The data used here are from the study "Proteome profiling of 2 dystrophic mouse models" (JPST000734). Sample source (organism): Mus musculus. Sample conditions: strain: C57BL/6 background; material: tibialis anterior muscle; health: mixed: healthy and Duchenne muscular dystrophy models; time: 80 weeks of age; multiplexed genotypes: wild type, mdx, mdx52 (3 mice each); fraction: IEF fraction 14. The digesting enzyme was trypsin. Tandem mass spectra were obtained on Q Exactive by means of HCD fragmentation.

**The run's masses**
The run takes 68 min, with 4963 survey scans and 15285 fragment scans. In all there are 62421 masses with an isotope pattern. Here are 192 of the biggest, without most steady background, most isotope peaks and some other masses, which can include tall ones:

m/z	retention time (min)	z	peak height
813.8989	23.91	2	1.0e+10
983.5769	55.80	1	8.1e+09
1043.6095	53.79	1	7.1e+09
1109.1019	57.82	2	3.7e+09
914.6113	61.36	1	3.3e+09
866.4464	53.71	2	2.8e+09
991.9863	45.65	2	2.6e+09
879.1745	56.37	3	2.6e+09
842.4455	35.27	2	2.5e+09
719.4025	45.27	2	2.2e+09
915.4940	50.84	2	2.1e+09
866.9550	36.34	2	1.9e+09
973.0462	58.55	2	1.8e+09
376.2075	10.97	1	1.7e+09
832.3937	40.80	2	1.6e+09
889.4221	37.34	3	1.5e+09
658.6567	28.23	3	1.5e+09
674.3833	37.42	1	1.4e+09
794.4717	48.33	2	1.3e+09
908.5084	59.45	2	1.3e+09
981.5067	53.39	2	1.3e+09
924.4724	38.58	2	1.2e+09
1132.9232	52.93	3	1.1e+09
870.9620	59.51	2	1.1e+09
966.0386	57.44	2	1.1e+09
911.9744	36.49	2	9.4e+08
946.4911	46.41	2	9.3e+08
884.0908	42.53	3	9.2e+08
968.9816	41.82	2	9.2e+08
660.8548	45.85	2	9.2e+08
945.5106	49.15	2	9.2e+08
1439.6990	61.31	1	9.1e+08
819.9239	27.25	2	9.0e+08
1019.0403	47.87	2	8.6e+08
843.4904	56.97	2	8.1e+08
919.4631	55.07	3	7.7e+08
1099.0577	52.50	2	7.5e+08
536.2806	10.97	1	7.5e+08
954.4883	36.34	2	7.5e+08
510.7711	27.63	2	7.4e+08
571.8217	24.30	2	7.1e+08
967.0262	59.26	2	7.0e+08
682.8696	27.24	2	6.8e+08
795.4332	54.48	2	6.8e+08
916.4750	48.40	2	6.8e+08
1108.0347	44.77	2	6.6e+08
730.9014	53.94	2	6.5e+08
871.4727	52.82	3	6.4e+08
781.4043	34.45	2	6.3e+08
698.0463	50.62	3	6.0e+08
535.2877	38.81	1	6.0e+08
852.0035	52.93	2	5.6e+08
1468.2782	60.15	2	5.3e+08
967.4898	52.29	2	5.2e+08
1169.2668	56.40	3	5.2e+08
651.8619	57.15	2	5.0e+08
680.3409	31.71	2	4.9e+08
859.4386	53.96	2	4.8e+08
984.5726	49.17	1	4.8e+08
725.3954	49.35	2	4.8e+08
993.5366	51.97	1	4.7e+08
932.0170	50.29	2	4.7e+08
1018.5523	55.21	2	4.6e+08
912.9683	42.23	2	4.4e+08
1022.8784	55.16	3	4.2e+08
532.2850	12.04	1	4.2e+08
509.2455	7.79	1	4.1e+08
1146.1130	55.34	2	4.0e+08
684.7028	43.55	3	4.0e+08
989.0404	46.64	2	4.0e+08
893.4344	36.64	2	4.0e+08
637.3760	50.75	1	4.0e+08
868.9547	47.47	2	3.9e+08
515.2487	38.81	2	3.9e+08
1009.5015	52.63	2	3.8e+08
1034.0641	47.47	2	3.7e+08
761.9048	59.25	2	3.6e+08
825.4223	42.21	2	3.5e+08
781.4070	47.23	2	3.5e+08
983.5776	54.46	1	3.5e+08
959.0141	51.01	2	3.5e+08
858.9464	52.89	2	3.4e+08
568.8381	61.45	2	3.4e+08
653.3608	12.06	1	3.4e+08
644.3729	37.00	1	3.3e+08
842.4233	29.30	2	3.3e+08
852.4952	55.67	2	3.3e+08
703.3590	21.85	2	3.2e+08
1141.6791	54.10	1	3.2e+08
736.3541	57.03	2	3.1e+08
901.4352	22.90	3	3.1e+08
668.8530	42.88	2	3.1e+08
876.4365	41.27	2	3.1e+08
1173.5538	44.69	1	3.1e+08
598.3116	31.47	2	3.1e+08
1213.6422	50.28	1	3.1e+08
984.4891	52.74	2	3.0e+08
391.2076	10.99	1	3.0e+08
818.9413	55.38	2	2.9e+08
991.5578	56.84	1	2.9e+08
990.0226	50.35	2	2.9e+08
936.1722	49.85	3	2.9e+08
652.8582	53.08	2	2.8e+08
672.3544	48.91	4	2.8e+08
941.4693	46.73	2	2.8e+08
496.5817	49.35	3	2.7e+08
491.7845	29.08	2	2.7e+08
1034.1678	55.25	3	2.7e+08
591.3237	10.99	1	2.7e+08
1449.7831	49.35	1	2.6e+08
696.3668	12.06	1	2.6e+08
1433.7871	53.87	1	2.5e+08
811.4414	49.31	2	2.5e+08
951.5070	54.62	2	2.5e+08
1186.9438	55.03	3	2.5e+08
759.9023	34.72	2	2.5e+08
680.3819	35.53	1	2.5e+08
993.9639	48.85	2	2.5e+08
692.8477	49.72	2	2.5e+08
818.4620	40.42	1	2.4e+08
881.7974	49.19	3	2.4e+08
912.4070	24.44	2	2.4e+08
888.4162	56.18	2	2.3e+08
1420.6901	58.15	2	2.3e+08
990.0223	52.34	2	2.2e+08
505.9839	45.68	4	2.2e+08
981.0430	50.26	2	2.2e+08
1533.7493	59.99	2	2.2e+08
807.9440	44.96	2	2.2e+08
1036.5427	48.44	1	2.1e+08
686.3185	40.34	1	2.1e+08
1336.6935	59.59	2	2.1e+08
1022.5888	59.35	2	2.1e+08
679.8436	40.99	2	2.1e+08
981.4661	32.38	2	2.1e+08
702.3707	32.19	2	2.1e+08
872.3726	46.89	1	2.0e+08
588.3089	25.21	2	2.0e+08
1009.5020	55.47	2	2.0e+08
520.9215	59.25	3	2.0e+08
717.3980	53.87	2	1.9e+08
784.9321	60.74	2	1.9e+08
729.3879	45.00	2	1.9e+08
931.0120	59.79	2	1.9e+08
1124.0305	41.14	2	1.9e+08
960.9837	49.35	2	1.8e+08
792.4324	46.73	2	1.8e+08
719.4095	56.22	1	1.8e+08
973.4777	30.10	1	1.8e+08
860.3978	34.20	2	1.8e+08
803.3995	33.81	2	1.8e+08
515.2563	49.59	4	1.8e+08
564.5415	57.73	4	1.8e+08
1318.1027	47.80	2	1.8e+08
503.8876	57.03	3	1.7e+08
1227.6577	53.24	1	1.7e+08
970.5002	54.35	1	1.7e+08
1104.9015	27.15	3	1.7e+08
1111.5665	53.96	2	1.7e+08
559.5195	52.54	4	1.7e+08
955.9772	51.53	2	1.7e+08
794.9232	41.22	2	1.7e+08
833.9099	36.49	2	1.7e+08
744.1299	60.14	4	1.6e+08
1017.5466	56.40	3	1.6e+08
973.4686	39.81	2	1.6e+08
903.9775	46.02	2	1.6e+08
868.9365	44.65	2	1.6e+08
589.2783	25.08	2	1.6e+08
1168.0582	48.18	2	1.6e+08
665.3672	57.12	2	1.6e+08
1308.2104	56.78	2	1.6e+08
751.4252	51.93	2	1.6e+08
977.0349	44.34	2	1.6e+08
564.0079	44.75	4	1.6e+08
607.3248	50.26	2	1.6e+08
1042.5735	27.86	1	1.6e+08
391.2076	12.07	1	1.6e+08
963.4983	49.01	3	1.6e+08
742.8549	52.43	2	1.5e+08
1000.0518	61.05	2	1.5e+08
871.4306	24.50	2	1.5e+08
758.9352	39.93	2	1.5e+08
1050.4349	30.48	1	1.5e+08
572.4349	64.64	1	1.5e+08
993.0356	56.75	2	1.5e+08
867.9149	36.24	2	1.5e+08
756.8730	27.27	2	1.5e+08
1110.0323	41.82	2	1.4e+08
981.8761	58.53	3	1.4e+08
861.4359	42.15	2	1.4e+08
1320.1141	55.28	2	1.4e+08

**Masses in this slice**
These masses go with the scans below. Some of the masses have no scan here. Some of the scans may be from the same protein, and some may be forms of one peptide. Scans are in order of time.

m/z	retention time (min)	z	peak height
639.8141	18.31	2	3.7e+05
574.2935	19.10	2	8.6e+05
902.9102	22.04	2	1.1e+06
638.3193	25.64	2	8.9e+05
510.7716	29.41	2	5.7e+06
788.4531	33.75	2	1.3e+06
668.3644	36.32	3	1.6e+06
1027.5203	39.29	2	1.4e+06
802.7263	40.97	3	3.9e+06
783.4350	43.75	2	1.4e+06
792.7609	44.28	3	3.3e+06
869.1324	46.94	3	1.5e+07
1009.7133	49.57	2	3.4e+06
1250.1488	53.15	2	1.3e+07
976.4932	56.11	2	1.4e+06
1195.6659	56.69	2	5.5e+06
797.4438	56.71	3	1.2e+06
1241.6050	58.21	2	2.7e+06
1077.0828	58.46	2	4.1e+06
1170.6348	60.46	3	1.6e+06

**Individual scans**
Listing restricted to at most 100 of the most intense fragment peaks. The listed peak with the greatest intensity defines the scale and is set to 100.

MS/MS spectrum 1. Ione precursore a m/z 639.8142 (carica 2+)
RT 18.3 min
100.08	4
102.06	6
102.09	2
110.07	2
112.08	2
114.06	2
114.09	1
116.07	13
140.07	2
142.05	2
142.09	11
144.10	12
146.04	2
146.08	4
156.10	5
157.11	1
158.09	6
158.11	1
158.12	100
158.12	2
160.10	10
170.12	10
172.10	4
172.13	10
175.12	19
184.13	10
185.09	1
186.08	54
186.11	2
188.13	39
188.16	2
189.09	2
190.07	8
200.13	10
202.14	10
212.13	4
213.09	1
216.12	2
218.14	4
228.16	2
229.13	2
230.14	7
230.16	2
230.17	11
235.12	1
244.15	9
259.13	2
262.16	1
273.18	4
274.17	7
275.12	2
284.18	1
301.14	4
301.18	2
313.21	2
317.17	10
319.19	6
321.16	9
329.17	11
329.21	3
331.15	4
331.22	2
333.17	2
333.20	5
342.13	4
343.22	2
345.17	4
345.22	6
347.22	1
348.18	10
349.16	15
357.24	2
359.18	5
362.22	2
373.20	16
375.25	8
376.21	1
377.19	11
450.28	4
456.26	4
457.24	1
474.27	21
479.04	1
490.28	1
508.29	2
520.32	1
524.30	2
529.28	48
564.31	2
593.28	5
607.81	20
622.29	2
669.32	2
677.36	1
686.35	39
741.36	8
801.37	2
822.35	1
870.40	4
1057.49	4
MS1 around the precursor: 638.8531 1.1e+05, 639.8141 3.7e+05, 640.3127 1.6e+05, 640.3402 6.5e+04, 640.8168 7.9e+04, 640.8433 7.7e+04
What each peak is:
- y1 +R, 175.12
- y3 +VA, 345.22
- y4 +E, 474.27
- y6 +PD, 686.35
- y7 +D, 801.37
- b3 +(+229.16)-M(+15.99)TD, 593.28
- y1-18, 157.11
- y1-17, 158.09
- y2-17, 229.13
- y4-18, 456.26
- y4-17, 457.24
- y6-17, 669.32
- b3-64, 529.28
- b5-64, 741.36
- b6-64, 870.40
- precursor-64^2, 607.81
- E immonium, 102.06
- intact tag, 230.17
Candidate: (+229.16)-M(+15.99)TDPDEVAR
P(correct): 0.90

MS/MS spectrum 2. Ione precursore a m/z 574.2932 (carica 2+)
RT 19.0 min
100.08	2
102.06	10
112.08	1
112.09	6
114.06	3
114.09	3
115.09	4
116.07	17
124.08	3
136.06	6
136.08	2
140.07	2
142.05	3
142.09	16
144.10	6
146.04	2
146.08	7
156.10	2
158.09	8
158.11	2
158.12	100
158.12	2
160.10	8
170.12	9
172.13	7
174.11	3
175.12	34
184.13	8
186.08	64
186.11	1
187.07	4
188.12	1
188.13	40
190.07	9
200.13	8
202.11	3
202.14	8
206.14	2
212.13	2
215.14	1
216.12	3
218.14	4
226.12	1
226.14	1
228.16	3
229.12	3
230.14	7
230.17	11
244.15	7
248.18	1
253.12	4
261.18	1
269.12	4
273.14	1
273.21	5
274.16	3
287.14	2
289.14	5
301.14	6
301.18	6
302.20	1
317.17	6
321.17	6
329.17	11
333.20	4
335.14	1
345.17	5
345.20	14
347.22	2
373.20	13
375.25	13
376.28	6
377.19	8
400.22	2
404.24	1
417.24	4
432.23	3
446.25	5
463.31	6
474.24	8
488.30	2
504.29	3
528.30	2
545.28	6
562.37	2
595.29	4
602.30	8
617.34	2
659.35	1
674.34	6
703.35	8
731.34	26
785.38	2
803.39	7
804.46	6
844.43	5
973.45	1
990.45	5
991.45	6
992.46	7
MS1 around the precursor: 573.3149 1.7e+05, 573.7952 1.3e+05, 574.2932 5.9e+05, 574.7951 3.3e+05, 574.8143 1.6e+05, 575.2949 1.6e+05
What each peak is:
- y1 +R, 175.12
- y3 +IE, 417.24
- y6 +AGE, 674.34
- y7 +E, 803.39
- b1 +(+229.16)-D, 345.20
- b2 +E, 474.24
- b3 +A, 545.28
- b4 +G, 602.30
- b5 +E, 731.34
- b6 +I, 844.43
- y1-17, 158.09
- y2-17, 287.14
- y3-17, 400.22
- y7-18, 785.38
- a2, 446.25
- a5, 703.35
- E immonium, 102.06
- R-17 immonium, 112.09
- intact tag, 230.17
Candidate: (+229.16)-DEAGEIER
P(correct): 0.99

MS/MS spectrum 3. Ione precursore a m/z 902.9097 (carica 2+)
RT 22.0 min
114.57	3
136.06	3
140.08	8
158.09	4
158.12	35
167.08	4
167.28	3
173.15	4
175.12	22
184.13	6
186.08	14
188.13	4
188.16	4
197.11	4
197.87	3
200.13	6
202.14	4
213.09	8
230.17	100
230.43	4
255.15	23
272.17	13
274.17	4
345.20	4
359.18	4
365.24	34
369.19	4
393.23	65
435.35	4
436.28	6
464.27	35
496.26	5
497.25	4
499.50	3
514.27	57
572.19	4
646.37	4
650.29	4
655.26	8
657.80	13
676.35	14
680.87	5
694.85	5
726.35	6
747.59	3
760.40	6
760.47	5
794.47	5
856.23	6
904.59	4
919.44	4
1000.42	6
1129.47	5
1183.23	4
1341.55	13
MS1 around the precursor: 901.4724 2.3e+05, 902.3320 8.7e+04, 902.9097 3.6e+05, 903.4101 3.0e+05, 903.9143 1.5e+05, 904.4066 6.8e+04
What each peak is:
- y1 +R, 175.12
- y2 +P, 272.17
- y4 +QN, 514.27
- y6 +PD, 726.35
- y8 +NC(+57.02), 1000.42
- y9 +E, 1129.47
- y11 +PD, 1341.55
- b1 +(+229.16)-Y, 393.23
- b2 +A, 464.27
- b4 +PD, 676.35
- b6 +EN, 919.44
- y1-17, 158.09
- y2-17, 255.15
- y3-17, 369.19
- y4-18, 496.26
- y4-17, 497.25
- a1, 365.24
- a2, 436.28
- int(PD), 213.09
- intact tag, 230.17
Candidate: (+229.16)-YAPDENC(+57.02)PDQNPR
P(correct): 0.99

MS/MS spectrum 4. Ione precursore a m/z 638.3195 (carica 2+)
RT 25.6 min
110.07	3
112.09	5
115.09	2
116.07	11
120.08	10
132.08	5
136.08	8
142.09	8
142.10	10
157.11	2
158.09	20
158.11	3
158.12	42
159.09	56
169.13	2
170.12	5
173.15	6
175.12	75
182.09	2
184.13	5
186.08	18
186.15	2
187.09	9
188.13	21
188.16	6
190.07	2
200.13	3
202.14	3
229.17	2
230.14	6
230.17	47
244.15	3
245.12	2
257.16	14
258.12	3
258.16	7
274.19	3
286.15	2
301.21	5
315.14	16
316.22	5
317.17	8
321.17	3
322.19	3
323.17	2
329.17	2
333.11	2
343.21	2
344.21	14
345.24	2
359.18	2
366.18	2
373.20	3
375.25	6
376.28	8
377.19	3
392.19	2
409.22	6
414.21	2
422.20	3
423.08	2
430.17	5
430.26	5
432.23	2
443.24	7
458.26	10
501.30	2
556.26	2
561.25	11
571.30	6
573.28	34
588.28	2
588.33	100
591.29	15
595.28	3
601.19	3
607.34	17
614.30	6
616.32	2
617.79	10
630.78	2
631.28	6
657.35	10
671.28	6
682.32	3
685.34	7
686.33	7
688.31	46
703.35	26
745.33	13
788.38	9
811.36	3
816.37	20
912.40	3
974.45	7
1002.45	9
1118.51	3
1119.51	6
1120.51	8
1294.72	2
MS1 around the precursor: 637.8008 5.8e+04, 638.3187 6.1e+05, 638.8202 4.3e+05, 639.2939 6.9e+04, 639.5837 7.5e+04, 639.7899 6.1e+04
What each peak is:
- y1 +R, 175.12
- y2 +V, 274.19
- y5 +GAW, 588.33
- y6 +N(+0.98), 703.35
- b1 +(+229.16)-N, 344.21
- b2 +N, 458.26
- b3 +D, 573.28
- b4 +N(+0.98), 688.31
- b5 +G, 745.33
- b6 +A, 816.37
- b7 +W, 1002.45
- y1-18, 157.11
- y1-17, 158.09
- y2-17, 257.16
- y3-17, 443.24
- y5-17, 571.30
- y5-17^2, 286.15
- y6-17, 686.33
- b3-17, 556.26
- b4-17, 671.28
- a1, 316.22
- a2, 430.26
- a6, 788.38
- a7, 974.45
- int(AW), 258.12
- int(GAW), 315.14
- int(GAWV), 414.21
- int(N(+0.98)GAW), 430.17
- R-17 immonium, 112.09
- W immonium, 159.09
- intact tag, 230.17
Candidate: (+229.16)-NNDN(+0.98)GAWVR
P(correct): 0.99

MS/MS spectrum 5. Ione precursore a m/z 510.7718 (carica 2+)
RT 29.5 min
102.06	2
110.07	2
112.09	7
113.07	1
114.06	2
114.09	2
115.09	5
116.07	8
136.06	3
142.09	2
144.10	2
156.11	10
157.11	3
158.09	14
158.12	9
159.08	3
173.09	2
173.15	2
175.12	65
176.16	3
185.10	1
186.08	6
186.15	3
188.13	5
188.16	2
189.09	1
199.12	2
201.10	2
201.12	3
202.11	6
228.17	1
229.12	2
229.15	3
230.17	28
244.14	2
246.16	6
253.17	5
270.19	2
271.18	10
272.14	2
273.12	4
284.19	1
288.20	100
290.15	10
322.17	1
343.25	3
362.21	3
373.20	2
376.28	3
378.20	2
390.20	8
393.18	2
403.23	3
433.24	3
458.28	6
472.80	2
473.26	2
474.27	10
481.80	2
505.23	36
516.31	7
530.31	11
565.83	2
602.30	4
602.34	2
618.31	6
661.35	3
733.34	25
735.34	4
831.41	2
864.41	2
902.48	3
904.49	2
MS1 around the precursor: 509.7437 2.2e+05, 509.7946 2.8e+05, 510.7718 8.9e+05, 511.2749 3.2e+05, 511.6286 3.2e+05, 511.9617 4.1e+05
What each peak is:
- y1 +R, 175.12
- y2 +I, 288.20
- y3 +D, 403.23
- y4 +A, 474.27
- b4, 618.31
- b5 +D, 733.34
- y1-18, 157.11
- y1-17, 158.09
- y2-18, 270.19
- y2-17, 271.18
- int(DI-28), 201.12
- int(DI), 229.12
- R-17 immonium, 112.09
- intact tag, 230.17
Candidate: (+229.16)-DAMADIR
P(correct): 0.95

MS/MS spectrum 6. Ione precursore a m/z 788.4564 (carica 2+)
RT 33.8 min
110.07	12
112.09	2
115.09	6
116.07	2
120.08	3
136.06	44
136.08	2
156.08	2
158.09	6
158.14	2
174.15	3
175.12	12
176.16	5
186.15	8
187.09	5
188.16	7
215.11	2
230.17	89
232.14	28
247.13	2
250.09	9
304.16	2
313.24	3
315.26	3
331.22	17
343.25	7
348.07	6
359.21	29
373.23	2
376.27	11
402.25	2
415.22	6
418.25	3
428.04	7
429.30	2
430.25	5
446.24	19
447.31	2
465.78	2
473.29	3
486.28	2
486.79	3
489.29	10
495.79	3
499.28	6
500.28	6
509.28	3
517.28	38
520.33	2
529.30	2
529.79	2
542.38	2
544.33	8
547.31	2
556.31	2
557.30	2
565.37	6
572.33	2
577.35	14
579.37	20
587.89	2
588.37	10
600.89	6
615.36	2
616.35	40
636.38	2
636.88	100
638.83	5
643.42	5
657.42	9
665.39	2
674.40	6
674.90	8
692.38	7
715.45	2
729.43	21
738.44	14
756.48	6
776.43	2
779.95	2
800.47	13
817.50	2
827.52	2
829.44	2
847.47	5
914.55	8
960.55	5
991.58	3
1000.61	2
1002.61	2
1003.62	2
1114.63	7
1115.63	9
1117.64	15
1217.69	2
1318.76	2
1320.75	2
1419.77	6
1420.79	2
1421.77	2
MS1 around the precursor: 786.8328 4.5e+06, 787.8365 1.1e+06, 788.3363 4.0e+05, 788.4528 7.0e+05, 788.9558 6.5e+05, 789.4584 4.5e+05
What each peak is:
- y1 +K(+229.16), 376.27
- y4 +K(+100.02)DG, 776.43
- y5 +A, 847.47
- y6 +I, 960.55
- y9 +SAV, 1217.69
- b1 +(+229.16)-E, 359.21
- b2 +S, 446.24
- b3 +A, 517.28
- b4 +V, 616.35
- b5 +I, 729.43
- b6 +A, 800.47
- b3-18, 499.28
- a1, 331.22
- a2, 418.25
- a3, 489.29
- intact tag, 230.17
Candidate: (+229.16)-ESAVIAK(+100.02)DGK(+229.16)
P(correct): 0.90

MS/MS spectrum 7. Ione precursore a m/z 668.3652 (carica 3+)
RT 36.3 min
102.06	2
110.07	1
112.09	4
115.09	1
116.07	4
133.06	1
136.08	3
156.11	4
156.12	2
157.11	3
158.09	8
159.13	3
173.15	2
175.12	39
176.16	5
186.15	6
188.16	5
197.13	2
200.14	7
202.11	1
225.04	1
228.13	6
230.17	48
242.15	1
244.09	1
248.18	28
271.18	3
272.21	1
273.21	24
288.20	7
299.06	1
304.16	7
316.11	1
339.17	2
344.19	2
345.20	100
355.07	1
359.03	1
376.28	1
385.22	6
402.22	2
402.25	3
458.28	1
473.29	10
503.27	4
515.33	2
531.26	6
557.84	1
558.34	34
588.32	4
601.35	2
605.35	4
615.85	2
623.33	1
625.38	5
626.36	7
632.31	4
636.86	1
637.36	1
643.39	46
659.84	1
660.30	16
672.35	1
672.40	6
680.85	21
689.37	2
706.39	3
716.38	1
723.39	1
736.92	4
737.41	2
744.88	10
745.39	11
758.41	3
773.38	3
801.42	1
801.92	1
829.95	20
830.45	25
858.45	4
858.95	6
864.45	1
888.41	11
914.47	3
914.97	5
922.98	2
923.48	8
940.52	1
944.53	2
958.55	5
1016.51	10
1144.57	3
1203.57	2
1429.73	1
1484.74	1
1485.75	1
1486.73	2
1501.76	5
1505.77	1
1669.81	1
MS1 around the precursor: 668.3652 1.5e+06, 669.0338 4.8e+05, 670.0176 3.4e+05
What each peak is:
- y1 +R, 175.12
- y2 +I, 288.20
- y3 +N, 402.25
- y4 +I, 515.33
- y5 +Q, 643.39
- y6 +N(+0.98), 758.41
- y7^2 +K(+229.16), 558.34
- y8^2 +D, 615.85
- y9^2 +I, 672.40
- y10^2 +E, 736.92
- y12^2 +GE, 829.95
- b1 +(+229.16)-D, 345.20
- b2 +G, 402.22
- b3 +E, 531.26
- b4 +E, 660.30
- b5 +I, 773.38
- b6 +D, 888.41
- b7^2 +K(+229.16), 623.33
- b8^2 +N(+0.98), 680.85
- b9^2 +Q, 744.88
- b10^2 +I, 801.42
- b11^2 +N, 858.45
- y1-18, 157.11
- y1-17, 158.09
- y2-17, 271.18
- y3-17, 385.22
- y5-17, 626.36
- b8-17^2, 672.35
- a3, 503.27
- a4, 632.31
- int(IN-28), 200.14
- int(IN), 228.13
- int(QI), 242.15
- int(N(+0.98)Q), 244.09
- int(GEE), 316.11
- int(DK(+229.16)), 473.29
- int(DK(+229.16)N(+0.98)), 588.32
- int(K(+229.16)N(+0.98)Q), 601.35
- int(DK(+229.16)N(+0.98)Q), 716.38
- E immonium, 102.06
- R-17 immonium, 112.09
- intact tag, 230.17
- b9^2 isotope, 745.39
- b10^2 isotope, 801.92
- y12^2 isotope, 830.45
- b11^2 isotope, 858.95
Candidate: (+229.16)-DGEEIDK(+229.16)N(+0.98)QINIR
P(correct): 0.99

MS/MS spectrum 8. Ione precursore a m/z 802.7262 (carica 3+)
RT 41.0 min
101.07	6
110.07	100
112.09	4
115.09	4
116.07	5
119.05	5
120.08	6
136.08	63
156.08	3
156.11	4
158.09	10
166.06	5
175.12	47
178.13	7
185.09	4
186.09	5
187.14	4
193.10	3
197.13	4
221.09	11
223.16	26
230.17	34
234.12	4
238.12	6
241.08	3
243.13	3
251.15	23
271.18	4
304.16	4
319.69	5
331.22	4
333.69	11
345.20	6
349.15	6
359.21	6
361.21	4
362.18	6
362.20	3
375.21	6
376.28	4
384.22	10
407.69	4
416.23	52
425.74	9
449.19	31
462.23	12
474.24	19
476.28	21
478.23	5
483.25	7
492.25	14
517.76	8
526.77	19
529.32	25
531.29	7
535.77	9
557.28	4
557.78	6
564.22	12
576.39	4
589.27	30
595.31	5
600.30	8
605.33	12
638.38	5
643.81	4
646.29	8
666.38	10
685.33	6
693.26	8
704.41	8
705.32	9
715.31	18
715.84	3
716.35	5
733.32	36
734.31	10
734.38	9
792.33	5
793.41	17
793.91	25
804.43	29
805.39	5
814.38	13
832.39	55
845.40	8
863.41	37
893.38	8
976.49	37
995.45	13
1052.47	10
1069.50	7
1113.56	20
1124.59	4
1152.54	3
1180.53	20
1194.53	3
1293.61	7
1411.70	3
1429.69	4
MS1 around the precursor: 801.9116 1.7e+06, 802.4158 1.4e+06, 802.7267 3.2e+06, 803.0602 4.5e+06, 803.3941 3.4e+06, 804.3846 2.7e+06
What each peak is:
- y1 +R, 175.12
- y4 +STI, 476.28
- y5 +E, 605.33
- y7 +EE, 863.41
- y8 +I, 976.49
- y9 +H, 1113.56
- y9^2, 557.28
- b1 +(+229.16)-E, 359.21
- b2 +D, 474.24
- b3 +D, 589.27
- b4 +G, 646.29
- b5 +S, 733.32
- b6 +V, 832.39
- b7 +Y, 995.45
- b8 +G, 1052.47
- b9 +Q, 1180.53
- b10 +I, 1293.61
- b11^2 +H, 715.84
- y1-17, 158.09
- y2-17, 271.18
- y7-18, 845.40
- b5-18, 715.31
- b6-18, 814.38
- a1, 331.22
- a5, 705.32
- a9, 1152.54
- int(GQ), 186.09
- int(YG-28), 193.10
- int(YG), 221.09
- int(IH-28), 223.16
- int(IE), 243.13
- int(IH), 251.15
- int(YGQ), 349.15
- Q immonium, 101.07
- H immonium, 110.07
- R-17 immonium, 112.09
- Y immonium, 136.08
- intact tag, 230.17
Candidate: (+229.16)-EDDGSVYGQIHIEEESTIR
P(correct): 0.99

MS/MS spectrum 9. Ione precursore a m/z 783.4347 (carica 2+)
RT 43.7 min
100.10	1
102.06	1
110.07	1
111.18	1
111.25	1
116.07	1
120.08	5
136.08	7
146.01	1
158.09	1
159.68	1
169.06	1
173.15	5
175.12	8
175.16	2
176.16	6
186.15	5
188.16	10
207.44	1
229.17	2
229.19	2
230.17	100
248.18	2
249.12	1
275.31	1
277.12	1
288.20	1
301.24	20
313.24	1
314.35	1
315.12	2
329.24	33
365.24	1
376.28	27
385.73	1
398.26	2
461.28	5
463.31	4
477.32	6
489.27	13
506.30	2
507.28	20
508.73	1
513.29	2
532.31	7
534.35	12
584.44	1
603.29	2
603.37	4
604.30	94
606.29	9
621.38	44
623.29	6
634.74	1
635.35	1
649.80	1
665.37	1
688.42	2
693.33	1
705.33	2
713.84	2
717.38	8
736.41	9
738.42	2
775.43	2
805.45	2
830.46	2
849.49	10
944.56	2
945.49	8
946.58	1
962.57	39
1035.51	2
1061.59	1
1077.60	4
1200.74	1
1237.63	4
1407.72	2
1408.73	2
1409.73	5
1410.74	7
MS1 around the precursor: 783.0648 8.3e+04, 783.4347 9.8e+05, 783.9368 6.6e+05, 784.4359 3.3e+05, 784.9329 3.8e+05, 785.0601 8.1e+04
What each peak is:
- y1 +K(+229.16), 376.28
- y2 +T, 477.32
- y3 +G, 534.35
- y4 +S, 621.38
- y5 +D, 736.41
- y6 +I, 849.49
- y7 +L, 962.57
- y8 +N(+0.98), 1077.60
- y9 +C(+57.02), 1237.63
- b1 +(+229.16)-V, 329.24
- b2 +C(+57.02), 489.27
- b3 +N(+0.98), 604.30
- b4 +L, 717.38
- b5 +I, 830.46
- b6 +D, 945.49
- y4-18, 603.37
- y7-18, 944.56
- a1, 301.24
- a2, 461.28
- intact tag, 230.17
Candidate: (+229.16)-VC(+57.02)N(+0.98)LIDSGTK(+229.16)
P(correct): 0.99

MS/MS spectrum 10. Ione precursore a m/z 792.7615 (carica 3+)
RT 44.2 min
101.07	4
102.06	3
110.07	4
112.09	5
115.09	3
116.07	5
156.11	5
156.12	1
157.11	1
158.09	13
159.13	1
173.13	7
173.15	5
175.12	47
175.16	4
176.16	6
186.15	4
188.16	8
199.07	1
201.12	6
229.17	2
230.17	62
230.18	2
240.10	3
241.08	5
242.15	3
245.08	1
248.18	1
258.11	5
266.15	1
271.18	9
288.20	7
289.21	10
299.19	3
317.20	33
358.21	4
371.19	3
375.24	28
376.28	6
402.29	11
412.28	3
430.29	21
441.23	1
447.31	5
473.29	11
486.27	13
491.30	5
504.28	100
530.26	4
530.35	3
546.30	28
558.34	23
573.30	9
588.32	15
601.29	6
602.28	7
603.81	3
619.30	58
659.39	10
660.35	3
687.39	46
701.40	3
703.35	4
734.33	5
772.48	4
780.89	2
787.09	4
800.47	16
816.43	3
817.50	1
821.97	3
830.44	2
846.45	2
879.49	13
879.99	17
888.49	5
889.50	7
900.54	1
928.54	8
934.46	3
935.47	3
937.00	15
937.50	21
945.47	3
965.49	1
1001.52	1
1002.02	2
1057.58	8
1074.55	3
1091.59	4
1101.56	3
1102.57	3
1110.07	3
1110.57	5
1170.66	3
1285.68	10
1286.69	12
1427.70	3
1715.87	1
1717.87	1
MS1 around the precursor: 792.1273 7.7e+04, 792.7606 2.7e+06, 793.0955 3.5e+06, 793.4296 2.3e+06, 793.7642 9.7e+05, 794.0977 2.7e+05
What each peak is:
- y1 +R, 175.12
- y2 +L, 288.20
- y3 +S, 375.24
- y4 +E, 504.28
- y5 +D, 619.30
- y6 +D, 734.33
- y7 +K(+229.16), 1091.59
- y7^2, 546.30
- y8^2 +D, 603.81
- y9^2 +L, 660.35
- b1 +(+229.16)-S, 317.20
- b2 +I, 430.29
- b3 +Q, 558.34
- b4 +E, 687.39
- b5 +I, 800.47
- b6 +Q, 928.54
- b7 +E, 1057.58
- b8 +L, 1170.66
- b9 +D, 1285.68
- b10^2 +K(+229.16), 821.97
- b11^2 +D, 879.49
- b12^2 +D, 937.00
- b13^2 +E, 1001.52
- y1-18, 157.11
- y1-17, 158.09
- y2-17, 271.18
- y3-17, 358.21
- y4-18, 486.27
- y5-18, 601.29
- y5-17, 602.28
- y14-17^2, 965.49
- b2-18, 412.28
- a1, 289.21
- a2, 402.29
- a3, 530.35
- a4, 659.39
- a5, 772.48
- a6, 900.54
- precursor-17^3, 787.09
- int(SL-28), 173.13
- int(SL), 201.12
- int(QE-18), 240.10
- int(IQ), 242.15
- int(DE), 245.08
- int(QE), 258.11
- int(IQE), 371.19
- int(DK(+229.16)), 473.29
- int(DK(+229.16)D), 588.32
- int(LDK(+229.16)D), 701.40
- int(DK(+229.16)DD), 703.35
- Q immonium, 101.07
- E immonium, 102.06
- R-17 immonium, 112.09
- intact tag, 230.17
- b11^2 isotope, 879.99
- b12^2 isotope, 937.50
- b13^2 isotope, 1002.02
- b9 isotope, 1286.69
Candidate: (+229.16)-SIQEIQELDK(+229.16)DDESLR
P(correct): 0.99

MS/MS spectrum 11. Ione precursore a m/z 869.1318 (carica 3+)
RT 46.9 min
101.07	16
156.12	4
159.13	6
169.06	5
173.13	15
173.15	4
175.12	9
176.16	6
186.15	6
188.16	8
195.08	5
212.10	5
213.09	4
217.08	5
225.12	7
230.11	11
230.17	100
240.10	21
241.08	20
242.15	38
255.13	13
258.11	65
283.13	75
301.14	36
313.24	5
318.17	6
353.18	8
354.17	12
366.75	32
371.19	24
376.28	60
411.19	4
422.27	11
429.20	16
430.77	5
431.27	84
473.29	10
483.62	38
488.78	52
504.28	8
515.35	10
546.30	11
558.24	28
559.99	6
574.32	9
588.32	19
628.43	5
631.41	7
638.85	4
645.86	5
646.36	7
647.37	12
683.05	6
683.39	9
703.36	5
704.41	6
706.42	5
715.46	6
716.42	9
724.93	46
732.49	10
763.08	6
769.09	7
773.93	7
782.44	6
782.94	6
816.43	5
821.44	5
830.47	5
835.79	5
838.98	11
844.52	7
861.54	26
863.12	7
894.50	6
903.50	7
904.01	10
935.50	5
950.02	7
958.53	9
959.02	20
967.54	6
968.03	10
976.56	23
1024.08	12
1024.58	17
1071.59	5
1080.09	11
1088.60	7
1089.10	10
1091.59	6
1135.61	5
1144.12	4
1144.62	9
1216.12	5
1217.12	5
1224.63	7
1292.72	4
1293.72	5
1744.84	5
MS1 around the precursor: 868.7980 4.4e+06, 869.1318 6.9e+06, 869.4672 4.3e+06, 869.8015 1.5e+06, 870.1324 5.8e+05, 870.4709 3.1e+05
What each peak is:
- y1 +K(+229.16), 376.28
- y4 +SLR, 732.49
- y4^2, 366.75
- y5 +E, 861.54
- y5^2, 431.27
- y6 +D, 976.56
- y6^2, 488.78
- y7 +D, 1091.59
- y7^2, 546.30
- y2-17, 515.35
- y3-17, 628.43
- y4-17, 715.46
- y5-17, 844.52
- y5-18^2, 422.27
- precursor-17^3, 863.12
- int(IQE-18), 353.18
- int(IQE), 371.19
- Q immonium, 101.07
- intact tag, 230.17
Candidate: (+229.16)-SIQEIQELDK(+100.02)DDESLRK(+229.16) selected as M+1
P(correct): 0.40
Other contenders: none of these - 0.60

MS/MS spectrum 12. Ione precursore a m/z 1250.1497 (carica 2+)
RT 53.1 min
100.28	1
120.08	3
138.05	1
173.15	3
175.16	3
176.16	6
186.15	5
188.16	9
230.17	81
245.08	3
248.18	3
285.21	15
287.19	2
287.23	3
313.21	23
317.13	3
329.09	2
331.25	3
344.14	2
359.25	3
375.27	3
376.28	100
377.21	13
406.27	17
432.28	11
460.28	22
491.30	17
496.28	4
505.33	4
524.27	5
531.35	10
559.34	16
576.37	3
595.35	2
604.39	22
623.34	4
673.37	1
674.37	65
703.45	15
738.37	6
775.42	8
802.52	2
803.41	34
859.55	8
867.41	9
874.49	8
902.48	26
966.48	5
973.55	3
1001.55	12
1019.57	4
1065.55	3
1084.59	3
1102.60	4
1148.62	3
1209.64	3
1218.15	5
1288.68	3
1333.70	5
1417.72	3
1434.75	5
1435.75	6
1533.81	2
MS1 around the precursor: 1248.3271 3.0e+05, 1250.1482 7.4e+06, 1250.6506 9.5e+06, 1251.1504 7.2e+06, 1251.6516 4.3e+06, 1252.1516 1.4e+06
What each peak is:
- y1 +K(+229.16), 376.28
- y2 +D, 491.30
- y3 +L, 604.39
- y4 +V, 703.45
- y5 +V, 802.52
- y6 +G, 859.55
- y7 +C(+57.02), 1019.57
- y8 +E, 1148.62
- y10 +GQ, 1333.70
- y11 +T, 1434.75
- y12 +V, 1533.81
- b1 +(+229.16)-M(+15.99), 377.21
- b2 +F, 524.27
- b3 +V, 623.34
- b4 +D, 738.37
- b5 +E, 867.41
- b6 +V, 966.48
- b7 +V, 1065.55
- y1-17, 359.25
- y11-17, 1417.72
- b2-64, 460.28
- b3-64, 559.34
- b4-64, 674.37
- b5-64, 803.41
- b6-64, 902.48
- b7-64, 1001.55
- b8-64, 1102.60
- a2, 496.28
- a3, 595.35
- precursor-64^2, 1218.15
- int(C(+57.02)GV), 317.13
- int(VDE), 344.14
- F immonium, 120.08
- intact tag, 230.17
- y11 isotope, 1435.75
Candidate: (+229.16)-M(+15.99)FVDEVVTGQEC(+57.02)GVVLDK(+229.16)
P(correct): 0.99

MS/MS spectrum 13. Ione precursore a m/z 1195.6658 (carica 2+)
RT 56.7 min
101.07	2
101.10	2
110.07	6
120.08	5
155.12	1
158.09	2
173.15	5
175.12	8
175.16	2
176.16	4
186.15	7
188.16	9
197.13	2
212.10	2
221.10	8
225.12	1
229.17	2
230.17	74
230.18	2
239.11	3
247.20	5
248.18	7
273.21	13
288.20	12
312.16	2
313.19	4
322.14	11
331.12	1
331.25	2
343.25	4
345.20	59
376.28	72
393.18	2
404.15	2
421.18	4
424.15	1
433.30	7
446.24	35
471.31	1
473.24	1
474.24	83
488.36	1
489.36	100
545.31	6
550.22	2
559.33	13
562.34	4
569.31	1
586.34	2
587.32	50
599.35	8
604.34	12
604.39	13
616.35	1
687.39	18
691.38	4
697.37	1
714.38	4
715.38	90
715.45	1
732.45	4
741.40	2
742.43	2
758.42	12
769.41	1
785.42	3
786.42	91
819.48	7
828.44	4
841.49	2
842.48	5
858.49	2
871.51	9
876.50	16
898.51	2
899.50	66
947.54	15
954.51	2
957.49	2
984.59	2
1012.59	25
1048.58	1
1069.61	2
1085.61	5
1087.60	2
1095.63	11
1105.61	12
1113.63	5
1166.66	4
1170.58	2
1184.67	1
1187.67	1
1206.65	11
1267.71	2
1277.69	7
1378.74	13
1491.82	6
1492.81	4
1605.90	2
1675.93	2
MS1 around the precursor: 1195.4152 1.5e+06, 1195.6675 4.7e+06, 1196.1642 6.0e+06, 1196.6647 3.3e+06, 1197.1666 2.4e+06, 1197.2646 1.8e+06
What each peak is:
- y1 +K(+229.16), 376.28
- y2 +I, 489.36
- y3 +D, 604.39
- y4 +Q, 732.45
- y5 +S, 819.48
- y6 +G, 876.50
- y7 +A, 947.54
- y8 +T, 1048.58
- y9 +G, 1105.61
- y10 +T, 1206.65
- y11 +A, 1277.69
- y12 +T, 1378.74
- y13 +L, 1491.82
- y15 +AL, 1675.93
- b1 +(+229.16)-D, 345.20
- b2 +E, 474.24
- b3 +L, 587.32
- b4 +Q, 715.38
- b5 +A, 786.42
- b6 +L, 899.50
- b7 +L, 1012.59
- b8 +T, 1113.63
- b9 +A, 1184.67
- y6-18, 858.49
- y9-18, 1087.60
- b3-18, 569.31
- b4-18, 697.37
- b8-18, 1095.63
- b9-18, 1166.66
- b10-18, 1267.71
- a2, 446.24
- a3, 559.33
- a4, 687.39
- a5, 758.42
- a6, 871.51
- a7, 984.59
- int(LQA), 313.19
- int(SQD), 331.12
- Q immonium, 101.07
- intact tag, 230.17
Candidate: (+229.16)-DELQALLTATGTAGSQDIK(+229.16)
P(correct): 0.99

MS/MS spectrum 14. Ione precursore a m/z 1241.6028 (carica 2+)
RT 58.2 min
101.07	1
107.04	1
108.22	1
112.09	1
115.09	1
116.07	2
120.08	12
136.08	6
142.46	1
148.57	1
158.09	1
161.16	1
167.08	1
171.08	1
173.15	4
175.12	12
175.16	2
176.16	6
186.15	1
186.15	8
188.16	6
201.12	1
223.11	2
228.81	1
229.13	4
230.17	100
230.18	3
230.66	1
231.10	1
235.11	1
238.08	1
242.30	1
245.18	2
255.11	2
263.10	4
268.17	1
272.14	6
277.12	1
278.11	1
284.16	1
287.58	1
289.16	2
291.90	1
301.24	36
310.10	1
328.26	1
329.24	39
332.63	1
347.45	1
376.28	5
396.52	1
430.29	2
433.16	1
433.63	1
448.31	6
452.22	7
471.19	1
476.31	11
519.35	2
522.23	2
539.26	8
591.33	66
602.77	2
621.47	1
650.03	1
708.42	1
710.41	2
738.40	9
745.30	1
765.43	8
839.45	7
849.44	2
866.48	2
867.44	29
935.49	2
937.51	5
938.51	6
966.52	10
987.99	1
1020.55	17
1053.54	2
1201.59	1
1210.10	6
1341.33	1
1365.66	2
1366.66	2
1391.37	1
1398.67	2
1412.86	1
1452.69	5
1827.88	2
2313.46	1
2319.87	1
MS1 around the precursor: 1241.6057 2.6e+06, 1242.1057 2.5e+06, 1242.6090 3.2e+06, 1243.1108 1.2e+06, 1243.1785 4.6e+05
What each peak is:
- y1 +R, 175.12
- y2 +N, 289.16
- y3 +Y, 452.22
- y4 +S, 539.26
- y6 +LL, 765.43
- y7 +T, 866.48
- y8 +A, 937.51
- b1 +(+229.16)-V, 329.24
- b2 +F, 476.31
- b3 +D, 591.33
- b4 +F, 738.40
- b5 +E, 867.44
- b10, 1398.67
- y1-17, 158.09
- y2-17, 272.14
- y4-17, 522.23
- y9-64, 1020.55
- y16-64, 1827.88
- b5-18, 849.44
- a1, 301.24
- a2, 448.31
- a4, 710.41
- a5, 839.45
- int(LS), 201.12
- int(FD-28), 235.11
- int(FD), 263.10
- int(FE), 277.12
- int(YN), 278.11
- R-17 immonium, 112.09
- F immonium, 120.08
- Y immonium, 136.08
- intact tag, 230.17
Candidate: (+229.16)-VFDFELSSEDM(+15.99)ATLLSYNR
P(correct): 0.99

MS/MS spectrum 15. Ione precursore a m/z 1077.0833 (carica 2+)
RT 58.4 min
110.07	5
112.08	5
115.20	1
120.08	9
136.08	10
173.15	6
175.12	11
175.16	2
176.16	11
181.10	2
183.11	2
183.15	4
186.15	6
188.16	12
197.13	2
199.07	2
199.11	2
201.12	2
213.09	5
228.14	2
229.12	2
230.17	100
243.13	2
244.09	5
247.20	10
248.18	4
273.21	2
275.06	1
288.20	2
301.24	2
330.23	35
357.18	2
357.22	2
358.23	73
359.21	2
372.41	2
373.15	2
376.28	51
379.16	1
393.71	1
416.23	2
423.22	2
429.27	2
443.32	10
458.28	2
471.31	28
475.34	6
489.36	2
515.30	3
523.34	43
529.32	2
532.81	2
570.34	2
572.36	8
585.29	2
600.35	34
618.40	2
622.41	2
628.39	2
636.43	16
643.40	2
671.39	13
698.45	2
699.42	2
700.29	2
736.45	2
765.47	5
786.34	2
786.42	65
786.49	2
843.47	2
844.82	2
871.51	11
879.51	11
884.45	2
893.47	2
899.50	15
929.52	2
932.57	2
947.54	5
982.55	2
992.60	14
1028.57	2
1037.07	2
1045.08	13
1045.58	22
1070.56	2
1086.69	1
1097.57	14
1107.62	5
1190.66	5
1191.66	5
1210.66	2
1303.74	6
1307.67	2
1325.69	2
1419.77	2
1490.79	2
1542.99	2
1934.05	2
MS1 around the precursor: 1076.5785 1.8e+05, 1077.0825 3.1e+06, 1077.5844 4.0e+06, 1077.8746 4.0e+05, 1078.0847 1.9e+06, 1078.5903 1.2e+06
What each peak is:
- y1 +K(+229.16), 376.28
- y2 +F, 523.34
- y3 +I, 636.43
- y4 +E, 765.47
- y5 +N, 879.51
- y6 +I, 992.60
- y7 +D, 1107.62
- b1 +(+229.16)-Q, 358.23
- b2 +L, 471.31
- b3 +E, 600.35
- b4 +A, 671.39
- b5 +D, 786.42
- b6 +I, 899.50
- y8-64, 1190.66
- y9-64, 1303.74
- b7-64, 982.55
- b8-64, 1097.57
- b9-64, 1210.66
- a1, 330.23
- a2, 443.32
- a3, 572.36
- a4, 643.40
- a6, 871.51
- precursor-64^2, 1045.08
- int(DI-28), 201.12
- int(IN), 228.14
- int(DI), 229.12
- int(LE), 243.13
- int(NE), 244.09
- int(INE), 357.18
- F immonium, 120.08
- intact tag, 230.17
- precursor-64^2 isotope, 1045.58
- y8-64 isotope, 1191.66
Candidate: (+229.16)-QLEADIM(+15.99)DINEIFK(+229.16)
P(correct): 0.99

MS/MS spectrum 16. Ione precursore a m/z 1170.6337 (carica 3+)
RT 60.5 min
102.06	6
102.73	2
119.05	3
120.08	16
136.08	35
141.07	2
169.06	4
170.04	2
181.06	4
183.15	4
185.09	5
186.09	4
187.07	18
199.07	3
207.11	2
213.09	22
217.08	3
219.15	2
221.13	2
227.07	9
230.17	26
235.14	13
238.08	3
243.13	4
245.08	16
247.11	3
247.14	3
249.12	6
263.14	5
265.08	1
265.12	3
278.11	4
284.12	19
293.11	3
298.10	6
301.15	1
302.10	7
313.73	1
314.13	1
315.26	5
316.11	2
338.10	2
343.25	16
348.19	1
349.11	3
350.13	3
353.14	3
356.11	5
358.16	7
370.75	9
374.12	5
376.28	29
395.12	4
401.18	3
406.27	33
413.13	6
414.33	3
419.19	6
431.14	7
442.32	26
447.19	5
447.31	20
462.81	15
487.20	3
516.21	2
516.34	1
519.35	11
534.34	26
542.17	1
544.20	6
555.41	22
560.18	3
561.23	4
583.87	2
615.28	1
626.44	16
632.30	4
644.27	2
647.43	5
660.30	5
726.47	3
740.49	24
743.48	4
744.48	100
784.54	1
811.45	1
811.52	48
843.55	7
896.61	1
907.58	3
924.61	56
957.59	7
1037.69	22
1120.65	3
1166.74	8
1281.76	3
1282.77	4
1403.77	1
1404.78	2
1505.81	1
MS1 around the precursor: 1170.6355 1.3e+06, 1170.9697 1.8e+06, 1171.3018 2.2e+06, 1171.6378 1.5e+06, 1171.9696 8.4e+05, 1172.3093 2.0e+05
What each peak is:
- y1 +K(+229.16), 376.28
- y2 +A, 447.31
- y3 +S, 534.34
- y4 +L, 647.43
- y5 +P, 744.48
- y6 +V, 843.55
- y7 +N, 957.59
- y8 +Y, 1120.65
- y11 +PDA, 1403.77
- b1 +(+229.16)-L, 343.25
- b2 +V, 442.32
- b3 +I, 555.41
- b4 +A, 626.44
- b5 +N, 740.49
- b6 +A, 811.52
- b7 +L, 924.61
- b8 +I, 1037.69
- b9 +E, 1166.74
- b10 +D, 1281.76
- y3-18, 516.34
- y5-18, 726.47
- b7-17, 907.58
- a1, 315.26
- a2, 414.33
- a7, 896.61
- int(EG-18), 169.06
- int(PD-28), 185.09
- int(AN), 186.09
- int(EG), 187.07
- int(PD), 213.09
- int(ED-28), 217.08
- int(VF-28), 219.15
- int(FT-28), 221.13
- int(ED-18), 227.07
- int(YV-28), 235.14
- int(IE), 243.13
- int(ED), 245.08
- int(VF), 247.14
- int(FT), 249.12
- int(YV), 263.14
- int(EY-28), 265.12
- int(YN), 278.11
- int(PDA), 284.12
- int(EY), 293.11
- int(EGE-18), 298.10
- int(DEG), 302.10
- int(TPD), 314.13
- int(EGE), 316.11
- int(VFT), 348.19
- int(GEY), 350.13
- int(EDE-18), 356.11
- int(IED), 358.16
- int(EDE), 374.12
- int(EDEG), 431.14
- int(PDAY), 447.19
- int(IEDE), 487.20
- int(PDAYN), 561.23
- int(PDAYNV), 660.30
- E immonium, 102.06
- F immonium, 120.08
- Y immonium, 136.08
- intact tag, 230.17
- b10 isotope, 1282.77
Candidate: (+229.16)-LVIANALIEDEGEYVFTPDAYNVPLSAK(+229.16)
P(correct): 0.99

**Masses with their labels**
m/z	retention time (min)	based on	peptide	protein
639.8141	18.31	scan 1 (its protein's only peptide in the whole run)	(+229.16)-M(+15.99)TDPDEVAR	Fli1 (or a close relative) (rests on one peptide)
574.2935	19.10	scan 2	(+229.16)-DEAGEIER	Synm
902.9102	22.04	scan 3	(+229.16)-YAPDENC(+57.02)PDQNPR	Cemip2
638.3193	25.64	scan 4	(+229.16)-NNDN(+0.98)GAWVR	Cemip2
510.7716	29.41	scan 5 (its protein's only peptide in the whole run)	(+229.16)-DAMADIR	Ccdc158 (rests on one peptide)
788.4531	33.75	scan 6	(+229.16)-ESAVIAK(+100.02)DGK(+229.16)	Mybpc1
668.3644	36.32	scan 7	(+229.16)-DGEEIDK(+229.16)N(+0.98)QINIR	Mybpc1
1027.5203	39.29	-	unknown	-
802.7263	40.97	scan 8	(+229.16)-EDDGSVYGQIHIEEESTIR	Synm
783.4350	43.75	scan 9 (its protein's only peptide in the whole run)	(+229.16)-VC(+57.02)N(+0.98)LIDSGTK(+229.16)	Aldh6a1 (rests on one peptide)
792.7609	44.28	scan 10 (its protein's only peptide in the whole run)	(+229.16)-SIQEIQELDK(+229.16)DDESLR	Arhgdia (rests on one peptide)
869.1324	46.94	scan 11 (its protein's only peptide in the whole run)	(+229.16)-SIQEIQELDK(+100.02)DDESLRK(+229.16) selected as M+1 (only a guess)	Arhgdia, if the peptide is right (rests on one peptide)
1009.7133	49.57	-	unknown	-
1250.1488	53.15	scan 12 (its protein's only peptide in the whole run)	(+229.16)-M(+15.99)FVDEVVTGQEC(+57.02)GVVLDK(+229.16)	Aars1 (rests on one peptide)
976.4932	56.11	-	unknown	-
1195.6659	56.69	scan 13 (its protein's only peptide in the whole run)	(+229.16)-DELQALLTATGTAGSQDIK(+229.16)	Snta1 (rests on one peptide)
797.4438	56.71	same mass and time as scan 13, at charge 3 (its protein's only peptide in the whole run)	(+229.16)-DELQALLTATGTAGSQDIK(+229.16)	Snta1 (rests on one peptide)
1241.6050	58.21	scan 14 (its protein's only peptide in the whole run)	(+229.16)-VFDFELSSEDM(+15.99)ATLLSYNR	a variant or close relative of Akr1b1 (rests on one peptide)
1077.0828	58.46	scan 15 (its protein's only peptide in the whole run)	(+229.16)-QLEADIM(+15.99)DINEIFK(+229.16)	Stx7 (rests on one peptide)
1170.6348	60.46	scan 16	(+229.16)-LVIANALIEDEGEYVFTPDAYNVPLSAK(+229.16)	Mybpc1

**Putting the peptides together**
- Scans 2 and 8: 2 peptides of Synemin (Synm, Q70IV5). These scans cover residues 845-863 and 1022-1029 of its 1561 residues.
- Scans 3 and 4: 2 peptides of Cell surface hyaluronidase (Cemip2, Q5FWI3). These scans cover residues 107-119 and 782-790 of its 1383 residues.
- Scans 6, 7 and 16: 3 peptides of Myosin-binding protein C, slow-type (Mybpc1, Q6P6L5). These scans cover residues 489-516, 859-871 and 1005-1014 of its 1124 residues.